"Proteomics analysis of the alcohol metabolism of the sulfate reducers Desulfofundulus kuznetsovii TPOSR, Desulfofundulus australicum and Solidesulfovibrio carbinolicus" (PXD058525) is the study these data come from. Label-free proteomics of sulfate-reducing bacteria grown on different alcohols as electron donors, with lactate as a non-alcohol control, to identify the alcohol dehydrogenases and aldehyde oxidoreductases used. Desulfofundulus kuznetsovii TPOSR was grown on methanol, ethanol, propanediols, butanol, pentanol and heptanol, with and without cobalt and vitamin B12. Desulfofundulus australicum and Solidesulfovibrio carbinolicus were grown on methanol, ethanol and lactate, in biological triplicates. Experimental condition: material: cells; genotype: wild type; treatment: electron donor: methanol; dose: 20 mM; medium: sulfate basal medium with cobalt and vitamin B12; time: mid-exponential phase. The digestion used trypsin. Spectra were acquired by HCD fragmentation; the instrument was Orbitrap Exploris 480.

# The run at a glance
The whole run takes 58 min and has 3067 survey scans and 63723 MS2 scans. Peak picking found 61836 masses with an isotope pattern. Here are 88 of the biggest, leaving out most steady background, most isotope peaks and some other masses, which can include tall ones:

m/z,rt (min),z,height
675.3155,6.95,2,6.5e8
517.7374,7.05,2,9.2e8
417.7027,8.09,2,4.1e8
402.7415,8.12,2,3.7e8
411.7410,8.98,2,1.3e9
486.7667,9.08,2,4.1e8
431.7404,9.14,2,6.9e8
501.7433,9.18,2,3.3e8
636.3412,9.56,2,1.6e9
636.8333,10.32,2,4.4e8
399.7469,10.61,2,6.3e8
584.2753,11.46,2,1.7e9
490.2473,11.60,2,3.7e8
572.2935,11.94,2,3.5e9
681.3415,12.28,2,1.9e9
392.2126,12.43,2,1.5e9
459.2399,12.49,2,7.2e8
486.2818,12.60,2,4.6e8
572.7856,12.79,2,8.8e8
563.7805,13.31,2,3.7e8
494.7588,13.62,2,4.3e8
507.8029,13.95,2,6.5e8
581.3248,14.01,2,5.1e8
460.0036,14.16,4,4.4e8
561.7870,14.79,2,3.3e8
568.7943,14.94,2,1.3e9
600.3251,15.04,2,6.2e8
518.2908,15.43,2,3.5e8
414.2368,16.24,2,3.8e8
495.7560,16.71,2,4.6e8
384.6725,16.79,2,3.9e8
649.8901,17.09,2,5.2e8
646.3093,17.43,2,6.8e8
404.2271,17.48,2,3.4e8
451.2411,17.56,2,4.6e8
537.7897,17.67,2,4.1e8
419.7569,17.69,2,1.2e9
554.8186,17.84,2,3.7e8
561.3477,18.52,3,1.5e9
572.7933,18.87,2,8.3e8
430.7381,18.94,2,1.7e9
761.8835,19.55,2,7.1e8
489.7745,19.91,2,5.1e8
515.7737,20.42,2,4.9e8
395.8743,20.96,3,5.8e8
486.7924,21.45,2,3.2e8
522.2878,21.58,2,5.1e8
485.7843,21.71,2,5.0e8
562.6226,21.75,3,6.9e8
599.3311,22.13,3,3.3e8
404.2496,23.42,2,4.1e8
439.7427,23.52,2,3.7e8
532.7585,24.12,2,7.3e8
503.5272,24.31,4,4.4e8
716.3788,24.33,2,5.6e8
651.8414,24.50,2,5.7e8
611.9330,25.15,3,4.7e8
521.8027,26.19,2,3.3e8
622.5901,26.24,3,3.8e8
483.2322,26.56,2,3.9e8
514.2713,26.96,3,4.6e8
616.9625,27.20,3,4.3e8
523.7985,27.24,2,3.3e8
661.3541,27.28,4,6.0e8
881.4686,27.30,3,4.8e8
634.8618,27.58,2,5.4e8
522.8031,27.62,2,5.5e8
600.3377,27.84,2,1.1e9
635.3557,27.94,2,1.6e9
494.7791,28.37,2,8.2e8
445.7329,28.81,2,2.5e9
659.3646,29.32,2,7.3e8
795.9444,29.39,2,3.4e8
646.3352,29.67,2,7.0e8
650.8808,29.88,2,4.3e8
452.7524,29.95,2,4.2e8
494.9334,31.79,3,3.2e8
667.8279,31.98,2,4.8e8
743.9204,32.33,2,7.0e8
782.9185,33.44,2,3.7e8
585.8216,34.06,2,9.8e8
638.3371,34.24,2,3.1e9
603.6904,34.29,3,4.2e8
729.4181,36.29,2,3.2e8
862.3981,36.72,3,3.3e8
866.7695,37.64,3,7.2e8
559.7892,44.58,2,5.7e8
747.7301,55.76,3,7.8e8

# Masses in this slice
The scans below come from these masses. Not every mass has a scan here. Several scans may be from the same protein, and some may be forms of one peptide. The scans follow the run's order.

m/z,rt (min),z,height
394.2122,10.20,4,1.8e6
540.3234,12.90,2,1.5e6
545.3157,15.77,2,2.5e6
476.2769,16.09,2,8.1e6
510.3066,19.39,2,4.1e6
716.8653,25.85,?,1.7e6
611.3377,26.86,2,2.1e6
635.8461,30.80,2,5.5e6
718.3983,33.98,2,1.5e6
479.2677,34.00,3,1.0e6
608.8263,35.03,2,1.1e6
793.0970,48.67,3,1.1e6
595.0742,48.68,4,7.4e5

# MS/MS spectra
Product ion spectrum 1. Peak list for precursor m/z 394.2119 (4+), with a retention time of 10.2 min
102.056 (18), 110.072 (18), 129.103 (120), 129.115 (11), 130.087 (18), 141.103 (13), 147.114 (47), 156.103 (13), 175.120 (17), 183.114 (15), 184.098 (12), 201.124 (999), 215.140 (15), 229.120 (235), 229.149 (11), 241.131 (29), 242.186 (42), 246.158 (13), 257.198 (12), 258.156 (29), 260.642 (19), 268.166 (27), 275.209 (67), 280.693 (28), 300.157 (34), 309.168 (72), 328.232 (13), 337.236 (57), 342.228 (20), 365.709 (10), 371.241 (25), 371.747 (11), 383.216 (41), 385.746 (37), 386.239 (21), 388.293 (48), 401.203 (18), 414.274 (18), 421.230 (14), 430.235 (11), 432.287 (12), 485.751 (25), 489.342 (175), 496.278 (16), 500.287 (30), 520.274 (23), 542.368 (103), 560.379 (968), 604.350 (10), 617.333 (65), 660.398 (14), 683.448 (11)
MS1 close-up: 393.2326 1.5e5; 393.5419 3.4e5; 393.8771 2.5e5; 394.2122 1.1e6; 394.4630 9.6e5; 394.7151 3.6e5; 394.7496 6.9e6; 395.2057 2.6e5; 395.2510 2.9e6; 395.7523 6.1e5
Annotated peaks:
  175.12 y1 +R
  246.16 y2 +A
  383.22 y3 +H
  520.27 y4 +H
  260.64 y4++
  617.33 y5 +P
  309.17 y5++
  365.71 y6++ +L
  430.24 y7++ +E
  258.16 b2 +TR
  371.24 b3 +I
  500.29 b4 +E
  421.23 y7-H2O++
  485.75 y8-NH3++
  241.13 b2-NH3
  102.06 immonium E
  110.07 immonium H
  129.12 immonium R
Proposed peptide: TRIESQELPHHAR
Est. probability: 90%

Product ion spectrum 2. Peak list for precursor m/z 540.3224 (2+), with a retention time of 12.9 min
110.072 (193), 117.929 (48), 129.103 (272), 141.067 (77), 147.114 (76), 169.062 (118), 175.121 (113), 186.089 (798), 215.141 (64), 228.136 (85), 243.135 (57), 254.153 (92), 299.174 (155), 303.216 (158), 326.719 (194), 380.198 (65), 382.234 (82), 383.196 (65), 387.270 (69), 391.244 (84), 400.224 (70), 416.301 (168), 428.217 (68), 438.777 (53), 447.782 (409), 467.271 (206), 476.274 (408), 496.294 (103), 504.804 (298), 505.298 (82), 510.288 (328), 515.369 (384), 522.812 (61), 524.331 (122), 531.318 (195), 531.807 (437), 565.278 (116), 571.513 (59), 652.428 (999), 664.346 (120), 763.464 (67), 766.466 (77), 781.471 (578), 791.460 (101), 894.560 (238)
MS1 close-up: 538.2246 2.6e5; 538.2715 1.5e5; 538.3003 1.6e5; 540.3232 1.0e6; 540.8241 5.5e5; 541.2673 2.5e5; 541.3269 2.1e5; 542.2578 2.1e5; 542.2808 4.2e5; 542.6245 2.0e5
Annotated peaks:
  147.11 y1 +K
  303.22 y2 +R
  416.30 y3 +L
  515.37 y4 +V
  652.43 y5 +H
  326.72 y5++
  781.47 y6 +E
  391.24 y6++
  894.56 y7 +L
  447.78 y7++
  504.80 y8++ +N
  186.09 b2 +AN
  299.17 b3 +L
  428.22 b4 +E
  565.28 b5 +H
  664.35 b6 +V
  467.27 b8++ +LR
  129.10 y1-H2O
  763.46 y6-H2O
  382.23 y6-H2O++
  438.78 y7-H2O++
  496.29 y8-NH3++
  169.06 b2-NH3
  400.22 a4
  531.32 parent-H2O++
  531.81 parent-NH3++
  215.14 int(LE-CO)
  228.14 int(NL)
  243.14 int(LE)
  380.20 int(LEH)
  110.07 immonium H
Proposed peptide: ANLEHVLRK
Est. probability: 99%

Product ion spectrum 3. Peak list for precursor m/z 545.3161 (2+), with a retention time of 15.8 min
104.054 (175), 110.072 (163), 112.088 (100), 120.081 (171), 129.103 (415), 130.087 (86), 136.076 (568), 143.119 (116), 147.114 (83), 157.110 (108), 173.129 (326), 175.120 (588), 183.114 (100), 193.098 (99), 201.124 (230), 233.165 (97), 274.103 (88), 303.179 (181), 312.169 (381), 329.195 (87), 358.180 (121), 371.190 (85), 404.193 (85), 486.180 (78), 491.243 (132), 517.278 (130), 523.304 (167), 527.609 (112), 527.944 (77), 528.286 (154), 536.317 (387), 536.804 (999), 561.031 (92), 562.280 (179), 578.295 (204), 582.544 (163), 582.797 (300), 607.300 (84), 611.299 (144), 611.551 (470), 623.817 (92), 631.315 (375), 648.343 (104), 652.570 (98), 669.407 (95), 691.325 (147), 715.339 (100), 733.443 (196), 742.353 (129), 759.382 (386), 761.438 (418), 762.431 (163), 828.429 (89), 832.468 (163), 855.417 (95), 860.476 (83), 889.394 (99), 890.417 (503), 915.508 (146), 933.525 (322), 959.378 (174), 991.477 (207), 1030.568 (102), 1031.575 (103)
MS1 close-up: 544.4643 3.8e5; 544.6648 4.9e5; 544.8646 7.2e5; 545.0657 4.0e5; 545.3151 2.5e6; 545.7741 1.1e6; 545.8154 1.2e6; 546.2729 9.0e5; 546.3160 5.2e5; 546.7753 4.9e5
Annotated peaks:
  175.12 y1 +R
  329.20 y3 +PG
  669.41 y7
  832.47 y8 +Y
  933.53 y9 +T
  648.34 b6
  761.44 b7 +L
  915.51 b9 +PG
  157.11 y1-H2O
  312.17 y3-NH3
  404.19 b3-NH3
  631.32 b6-NH3
  733.44 a7
  536.32 parent-H2O++
  536.80 parent-NH3++
  112.09 immonium R-NH3
  136.08 immonium Y
Proposed peptide: RTYVGALPGR
Est. probability: 99%

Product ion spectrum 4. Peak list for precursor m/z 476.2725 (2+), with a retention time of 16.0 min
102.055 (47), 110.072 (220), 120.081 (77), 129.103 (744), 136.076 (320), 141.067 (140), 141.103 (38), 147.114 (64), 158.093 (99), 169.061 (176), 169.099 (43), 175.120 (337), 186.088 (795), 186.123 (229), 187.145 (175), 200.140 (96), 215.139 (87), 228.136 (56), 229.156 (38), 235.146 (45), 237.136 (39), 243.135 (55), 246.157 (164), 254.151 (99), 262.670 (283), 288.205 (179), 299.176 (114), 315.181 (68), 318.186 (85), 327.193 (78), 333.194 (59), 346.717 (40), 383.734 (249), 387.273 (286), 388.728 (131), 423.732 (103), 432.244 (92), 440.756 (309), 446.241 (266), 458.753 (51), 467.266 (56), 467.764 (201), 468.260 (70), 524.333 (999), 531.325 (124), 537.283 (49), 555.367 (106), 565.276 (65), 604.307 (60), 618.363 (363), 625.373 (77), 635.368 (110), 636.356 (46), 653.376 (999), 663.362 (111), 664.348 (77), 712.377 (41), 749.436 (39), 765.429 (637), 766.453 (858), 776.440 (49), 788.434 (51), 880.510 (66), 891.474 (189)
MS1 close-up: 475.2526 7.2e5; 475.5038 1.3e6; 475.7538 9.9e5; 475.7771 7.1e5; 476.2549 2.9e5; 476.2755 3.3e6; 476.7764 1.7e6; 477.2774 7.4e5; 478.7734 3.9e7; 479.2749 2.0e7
Compared with scan 2, the neutral mass is about 128.10 Da lighter. Shared peaks include scan 2's b2, b3, b5 and b6. Shifted by that mass, divided by the ion's charge: scan 2's y2 to 175.12 (y1 here), y3 to 288.21 (y2 here), y4 to 387.27 (y3 here), y5 to 524.33 (y4 here), y5++ to 262.67 (y4++ here).
Annotated peaks:
  175.12 y1 +R
  288.21 y2 +L
  387.27 y3 +V
  524.33 y4 +H
  262.67 y4++
  653.38 y5 +E
  327.19 y5++
  383.73 y6++ +L
  880.51 y7 +N
  440.76 y7++
  186.09 b2 +AN
  299.18 b3 +L
  565.28 b5 +EH
  664.35 b6 +V
  635.37 y5-H2O
  636.36 y5-NH3
  318.19 y5-H2O++
  749.44 y6-NH3
  432.24 y7-NH3++
  169.06 b2-NH3
  158.09 a2
  537.28 a5
  467.27 parent-H2O++
  467.76 parent-NH3++
  200.14 int(NL-CO)
  215.14 int(LE-CO)
  228.14 int(NL)
  237.14 int(HV)
  243.14 int(LE)
  102.06 immonium E
  110.07 immonium H
Proposed peptide: ANLEHVLR
Est. probability: 99%

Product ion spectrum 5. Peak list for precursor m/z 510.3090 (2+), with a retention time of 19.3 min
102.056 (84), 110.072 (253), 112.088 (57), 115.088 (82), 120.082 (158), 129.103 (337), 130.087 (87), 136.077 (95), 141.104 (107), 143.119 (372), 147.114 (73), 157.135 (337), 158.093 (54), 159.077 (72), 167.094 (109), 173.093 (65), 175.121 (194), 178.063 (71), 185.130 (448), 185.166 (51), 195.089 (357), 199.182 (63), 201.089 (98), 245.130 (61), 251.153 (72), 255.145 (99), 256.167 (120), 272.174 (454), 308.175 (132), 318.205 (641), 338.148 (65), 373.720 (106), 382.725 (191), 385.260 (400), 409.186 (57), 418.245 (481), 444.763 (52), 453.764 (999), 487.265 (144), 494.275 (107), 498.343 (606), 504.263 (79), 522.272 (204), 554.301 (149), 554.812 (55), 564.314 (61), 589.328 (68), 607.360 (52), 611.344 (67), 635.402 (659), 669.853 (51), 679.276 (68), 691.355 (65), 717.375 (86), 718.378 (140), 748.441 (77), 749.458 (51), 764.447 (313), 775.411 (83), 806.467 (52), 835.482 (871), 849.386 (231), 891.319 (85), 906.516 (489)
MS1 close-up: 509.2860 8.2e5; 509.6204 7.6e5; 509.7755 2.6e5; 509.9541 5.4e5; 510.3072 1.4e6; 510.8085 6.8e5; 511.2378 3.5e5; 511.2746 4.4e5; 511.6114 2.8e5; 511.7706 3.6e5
Annotated peaks:
  175.12 y1 +R
  272.17 y2 +P
  385.26 y3 +L
  498.34 y4 +L
  635.40 y5 +H
  318.21 y5++
  764.45 y6 +E
  382.73 y6++
  835.48 y7 +A
  418.25 y7++
  906.52 y8 +A
  453.76 y8++
  185.13 b2 +IA
  256.17 b3 +A
  522.27 b5 +EH
  748.44 b7 +LL
  158.09 y1-NH3
  255.15 y2-NH3
  373.72 y6-H2O++
  444.76 y8-H2O++
  504.26 b5-H2O
  157.14 a2
  494.28 a5
  173.09 int(AE-CO)
  201.09 int(AE)
  251.15 int(HL)
  338.15 int(AEH)
  409.19 int(AAEH)
  102.06 immonium E
  110.07 immonium H
  112.09 immonium R-NH3
Proposed peptide: IAAEHLLPR
Est. probability: 99%

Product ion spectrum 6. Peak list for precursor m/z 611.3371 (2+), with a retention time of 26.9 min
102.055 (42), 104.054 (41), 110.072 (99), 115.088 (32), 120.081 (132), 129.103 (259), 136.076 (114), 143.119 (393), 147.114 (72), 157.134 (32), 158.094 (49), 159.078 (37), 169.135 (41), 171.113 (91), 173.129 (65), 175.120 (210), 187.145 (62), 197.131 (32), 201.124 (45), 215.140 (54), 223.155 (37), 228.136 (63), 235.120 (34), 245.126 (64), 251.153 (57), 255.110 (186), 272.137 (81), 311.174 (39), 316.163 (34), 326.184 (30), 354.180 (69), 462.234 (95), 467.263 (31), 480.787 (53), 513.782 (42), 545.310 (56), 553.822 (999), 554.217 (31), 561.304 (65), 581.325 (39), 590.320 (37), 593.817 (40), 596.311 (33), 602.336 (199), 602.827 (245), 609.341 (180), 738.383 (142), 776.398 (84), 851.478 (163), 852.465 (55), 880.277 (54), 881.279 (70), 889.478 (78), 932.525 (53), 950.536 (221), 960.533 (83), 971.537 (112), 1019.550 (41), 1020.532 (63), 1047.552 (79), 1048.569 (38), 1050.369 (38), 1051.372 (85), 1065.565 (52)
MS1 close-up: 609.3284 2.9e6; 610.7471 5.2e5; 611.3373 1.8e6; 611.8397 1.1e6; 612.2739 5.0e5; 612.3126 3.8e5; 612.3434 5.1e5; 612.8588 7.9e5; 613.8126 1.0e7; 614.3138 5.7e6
Annotated peaks:
  175.12 y1 +R
  609.34 y5
  738.38 y6 +E
  950.54 y8 +VL
  553.82 y9++ +R
  272.14 b2 +DR
  776.40 b6
  889.48 b7 +L
  1047.55 b9 +AS
  158.09 y1-NH3
  245.13 y2-NH3
  316.16 y3-NH3
  932.53 y8-H2O
  545.31 y9-NH3++
  255.11 b2-NH3
  354.18 b3-NH3
  467.26 b4-NH3
  596.31 b5-NH3
  602.34 parent-H2O++
  602.83 parent-NH3++
  159.08 int(AS)
  102.06 immonium E
  136.08 immonium Y
Proposed peptide: DRVLEYLASR
Est. probability: 99%

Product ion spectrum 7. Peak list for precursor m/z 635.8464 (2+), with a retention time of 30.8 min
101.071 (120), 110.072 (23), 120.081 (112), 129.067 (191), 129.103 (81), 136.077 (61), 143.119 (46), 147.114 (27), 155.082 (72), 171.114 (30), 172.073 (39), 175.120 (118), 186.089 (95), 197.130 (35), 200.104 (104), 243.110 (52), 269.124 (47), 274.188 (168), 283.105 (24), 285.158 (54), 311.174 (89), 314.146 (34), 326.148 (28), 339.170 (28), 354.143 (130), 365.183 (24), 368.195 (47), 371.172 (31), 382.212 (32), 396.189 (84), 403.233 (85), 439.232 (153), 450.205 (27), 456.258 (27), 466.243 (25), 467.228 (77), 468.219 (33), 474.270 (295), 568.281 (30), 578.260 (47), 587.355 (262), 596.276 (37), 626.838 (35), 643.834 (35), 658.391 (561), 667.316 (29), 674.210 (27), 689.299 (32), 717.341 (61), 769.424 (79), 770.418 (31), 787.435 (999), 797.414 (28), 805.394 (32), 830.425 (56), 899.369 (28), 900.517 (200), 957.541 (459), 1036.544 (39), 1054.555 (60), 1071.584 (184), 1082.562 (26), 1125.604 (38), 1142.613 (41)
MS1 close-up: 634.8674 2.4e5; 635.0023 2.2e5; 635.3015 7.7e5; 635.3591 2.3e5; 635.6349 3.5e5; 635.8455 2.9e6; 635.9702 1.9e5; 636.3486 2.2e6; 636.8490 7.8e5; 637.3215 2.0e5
Annotated peaks:
  175.12 y1 +R
  274.19 y2 +V
  403.23 y3 +E
  474.27 y4 +A
  587.36 y5 +L
  658.39 y6 +A
  787.44 y7 +E
  900.52 y8 +L
  957.54 y9 +G
  1071.58 y10 +N
  1142.61 y11 +A
  129.07 b2 +GA
  200.10 b3 +A
  314.15 b4 +N
  371.17 b5 +G
  797.41 b9
  456.26 y4-H2O
  769.42 y7-H2O
  1054.56 y10-NH3
  1125.60 y11-NH3
  354.14 b5-NH3
  466.24 b6-H2O
  467.23 b6-NH3
  596.28 b7-NH3
  101.07 a2
  626.84 parent-H2O++
  143.12 int(GL-CO)
  171.11 int(GL)
  172.07 int(NG)
  186.09 int(AN)
  243.11 int(ANG)
  285.16 int(NGL)
Proposed peptide: GAANGLEALAEVR
Est. probability: 99%

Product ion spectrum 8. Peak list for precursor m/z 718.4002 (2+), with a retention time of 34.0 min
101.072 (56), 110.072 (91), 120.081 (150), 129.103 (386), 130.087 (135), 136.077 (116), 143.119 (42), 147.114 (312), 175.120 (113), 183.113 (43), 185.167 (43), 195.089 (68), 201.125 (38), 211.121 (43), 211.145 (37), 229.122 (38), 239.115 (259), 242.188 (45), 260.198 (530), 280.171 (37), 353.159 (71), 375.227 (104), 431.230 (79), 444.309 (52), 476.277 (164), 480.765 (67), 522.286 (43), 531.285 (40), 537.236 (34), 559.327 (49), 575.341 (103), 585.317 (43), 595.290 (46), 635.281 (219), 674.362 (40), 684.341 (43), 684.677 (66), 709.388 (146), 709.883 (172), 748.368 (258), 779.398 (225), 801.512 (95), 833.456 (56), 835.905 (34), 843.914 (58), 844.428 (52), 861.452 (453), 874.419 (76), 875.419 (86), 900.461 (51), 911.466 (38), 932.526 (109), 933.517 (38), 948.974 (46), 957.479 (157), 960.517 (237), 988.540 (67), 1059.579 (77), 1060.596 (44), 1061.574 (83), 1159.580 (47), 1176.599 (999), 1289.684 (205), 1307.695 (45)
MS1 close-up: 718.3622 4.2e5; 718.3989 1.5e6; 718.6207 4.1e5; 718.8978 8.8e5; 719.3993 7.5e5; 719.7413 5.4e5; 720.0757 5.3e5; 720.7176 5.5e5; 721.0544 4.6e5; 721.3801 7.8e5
Annotated peaks:
  147.11 y1 +K
  260.20 y2 +L
  375.23 y3 +D
  476.28 y4 +T
  575.34 y5 +V
  801.51 y7 +LI
  635.28 b5
  748.37 b6 +L
  861.45 b7 +I
  431.23 b7++
  960.52 b8 +V
  480.77 b8++
  1061.57 b9 +T
  531.29 b9++
  1176.60 b10 +D
  1289.68 b11 +L
  129.10 y1-H2O
  130.09 y1-NH3
  242.19 y2-H2O
  844.43 b7-NH3
  522.29 b9-H2O++
  1159.58 b10-NH3
  833.46 a7
  932.53 a8
  709.39 parent-H2O++
  709.88 parent-NH3++
  183.11 int(VT-H2O)
  201.13 int(VT)
  229.12 int(DL)
  120.08 immonium F
Proposed peptide: RSEFDLIVTDLK
Est. probability: 99%

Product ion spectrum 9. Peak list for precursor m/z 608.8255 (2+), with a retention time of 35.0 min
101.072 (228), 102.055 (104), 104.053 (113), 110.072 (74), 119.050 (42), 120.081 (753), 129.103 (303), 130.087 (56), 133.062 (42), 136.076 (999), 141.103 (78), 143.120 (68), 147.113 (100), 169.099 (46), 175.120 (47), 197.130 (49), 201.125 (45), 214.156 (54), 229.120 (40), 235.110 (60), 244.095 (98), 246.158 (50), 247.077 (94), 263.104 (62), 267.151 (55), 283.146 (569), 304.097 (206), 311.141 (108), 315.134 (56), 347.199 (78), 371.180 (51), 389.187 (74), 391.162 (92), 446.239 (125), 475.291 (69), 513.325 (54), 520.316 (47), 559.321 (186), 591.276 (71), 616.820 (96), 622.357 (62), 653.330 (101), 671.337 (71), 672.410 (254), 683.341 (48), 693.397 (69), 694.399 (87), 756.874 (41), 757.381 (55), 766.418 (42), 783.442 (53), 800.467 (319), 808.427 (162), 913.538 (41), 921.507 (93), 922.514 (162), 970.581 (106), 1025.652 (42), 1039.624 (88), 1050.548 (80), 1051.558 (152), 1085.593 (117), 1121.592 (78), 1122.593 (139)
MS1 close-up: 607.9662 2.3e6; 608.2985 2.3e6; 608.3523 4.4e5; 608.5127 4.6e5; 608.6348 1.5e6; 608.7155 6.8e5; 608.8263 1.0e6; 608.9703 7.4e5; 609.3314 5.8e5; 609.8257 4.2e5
Annotated peaks:
  175.12 y1 +R
  246.16 y2 +A
  446.24 y4 +AE
  559.32 y5 +L
  672.41 y6 +L
  800.47 y7 +Q
  913.54 y8 +L
  970.58 y9 +G
  1085.59 y10 +D
  247.08 b2 +MD
  304.10 b3 +G
  783.44 y7-NH3
  101.07 immonium Q
  102.06 immonium E
  104.05 immonium M
Proposed peptide: MDGLQLLAEAR
Est. probability: 99%
Likely interfering peptide: YFFDQAELDAFKAEK, 3+, precursor 607.97. Ions: y1 147.11, b2 311.14, y4 475.29, y5 622.36, y6 693.40, y7 808.43, y8 921.51, y9 1050.55, y10 1121.59

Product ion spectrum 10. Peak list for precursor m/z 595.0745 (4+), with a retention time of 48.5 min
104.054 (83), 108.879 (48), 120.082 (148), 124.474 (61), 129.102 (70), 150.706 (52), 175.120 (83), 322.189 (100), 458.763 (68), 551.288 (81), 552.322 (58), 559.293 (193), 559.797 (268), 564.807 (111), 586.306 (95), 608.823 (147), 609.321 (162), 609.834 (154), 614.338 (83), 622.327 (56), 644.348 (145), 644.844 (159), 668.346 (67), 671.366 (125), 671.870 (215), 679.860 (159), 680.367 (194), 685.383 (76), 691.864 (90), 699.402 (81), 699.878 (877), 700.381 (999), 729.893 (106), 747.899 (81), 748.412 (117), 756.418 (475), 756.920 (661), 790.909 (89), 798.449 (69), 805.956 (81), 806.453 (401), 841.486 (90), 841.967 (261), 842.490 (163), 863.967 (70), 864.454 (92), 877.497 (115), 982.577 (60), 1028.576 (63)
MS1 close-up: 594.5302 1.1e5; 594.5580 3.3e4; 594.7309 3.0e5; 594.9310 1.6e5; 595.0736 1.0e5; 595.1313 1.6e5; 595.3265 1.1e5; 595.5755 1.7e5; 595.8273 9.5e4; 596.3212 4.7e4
Annotated peaks:
  175.12 y1 +R
  322.19 y2 +F
  622.33 y5 +GKD
  668.35 y11++
  609.32 y15+++
  552.32 b6
  798.45 b8 +VF
  104.05 immonium M
  120.08 immonium F
Proposed peptide: LGVANPVFMLDEIDKIGKDFR
Est. probability: 90%

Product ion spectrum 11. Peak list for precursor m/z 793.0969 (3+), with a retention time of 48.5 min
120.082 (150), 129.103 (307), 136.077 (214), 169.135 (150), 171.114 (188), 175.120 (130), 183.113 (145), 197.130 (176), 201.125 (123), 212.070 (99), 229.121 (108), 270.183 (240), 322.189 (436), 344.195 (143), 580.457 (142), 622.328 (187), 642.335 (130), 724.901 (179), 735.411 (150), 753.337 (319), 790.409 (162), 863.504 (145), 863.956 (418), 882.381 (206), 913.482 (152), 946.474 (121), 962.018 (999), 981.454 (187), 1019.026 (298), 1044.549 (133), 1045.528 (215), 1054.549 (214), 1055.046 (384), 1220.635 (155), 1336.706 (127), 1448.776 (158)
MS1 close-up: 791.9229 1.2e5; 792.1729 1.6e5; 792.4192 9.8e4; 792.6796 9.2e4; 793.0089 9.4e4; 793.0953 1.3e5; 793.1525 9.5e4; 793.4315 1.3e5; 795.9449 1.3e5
Same neutral mass as scan 10, at another charge and at about the same time. Shared peaks include that scan's y1, y2 and y5.
Annotated peaks:
  175.12 y1 +R
  322.19 y2 +F
  622.33 y5 +GKD
  735.41 y6 +I
  863.50 y7 +K
  1448.78 y12
  724.90 y12++
  790.41 y13++ +M
  863.96 y14++ +F
  913.48 y15++ +V
  962.02 y16++ +P
  1019.03 y17++ +N
  1054.55 y18++ +A
  171.11 b2 +LG
  270.18 b3 +V
  1045.53 y18-H2O++
  169.14 int(PV-CO)
  197.13 int(PV)
  344.20 int(PVF)
  120.08 immonium F
  1055.05 y18++ isotope
Proposed peptide: LGVANPVFMLDEIDKIGKDFR
Est. probability: 99%

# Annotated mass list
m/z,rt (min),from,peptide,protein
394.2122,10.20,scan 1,TRIESQELPHHAR,endopeptidase La (A0A4P6HMW2)
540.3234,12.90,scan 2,ANLEHVLRK,endopeptidase La (A0A4P6HMW2)
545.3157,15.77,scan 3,RTYVGALPGR,endopeptidase La (A0A4P6HMW2)
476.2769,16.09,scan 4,ANLEHVLR,endopeptidase La (A0A4P6HMW2)
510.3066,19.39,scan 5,IAAEHLLPR,endopeptidase La (A0A4P6HMW2)
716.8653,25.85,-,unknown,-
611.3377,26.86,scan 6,DRVLEYLASR,endopeptidase La (A0A4P6HMW2)
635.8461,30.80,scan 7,GAANGLEALAEVR,endopeptidase La (A0A4P6HMW2)
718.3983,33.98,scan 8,RSEFDLIVTDLK,endopeptidase La (A0A4P6HMW2)
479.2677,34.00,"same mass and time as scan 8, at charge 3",RSEFDLIVTDLK,endopeptidase La (A0A4P6HMW2)
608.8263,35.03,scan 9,MDGLQLLAEAR,endopeptidase La (A0A4P6HMW2)
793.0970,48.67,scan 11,LGVANPVFMLDEIDKIGKDFR,endopeptidase La (A0A4P6HMW2)
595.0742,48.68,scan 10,LGVANPVFMLDEIDKIGKDFR,endopeptidase La (A0A4P6HMW2)

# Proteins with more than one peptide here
- Scans 1, 2, 3, 4, 5, 6, 7, 8, 9, 10 and 11: 10 peptides of endopeptidase La (C3Y92_15605, A0A4P6HMW2, Solidesulfovibrio carbinolicus). These scans cover residues 25-37, 101-110, 131-139, 146-170, 174-184, 291-300, 308-328 and 397-405 of its 669 residues.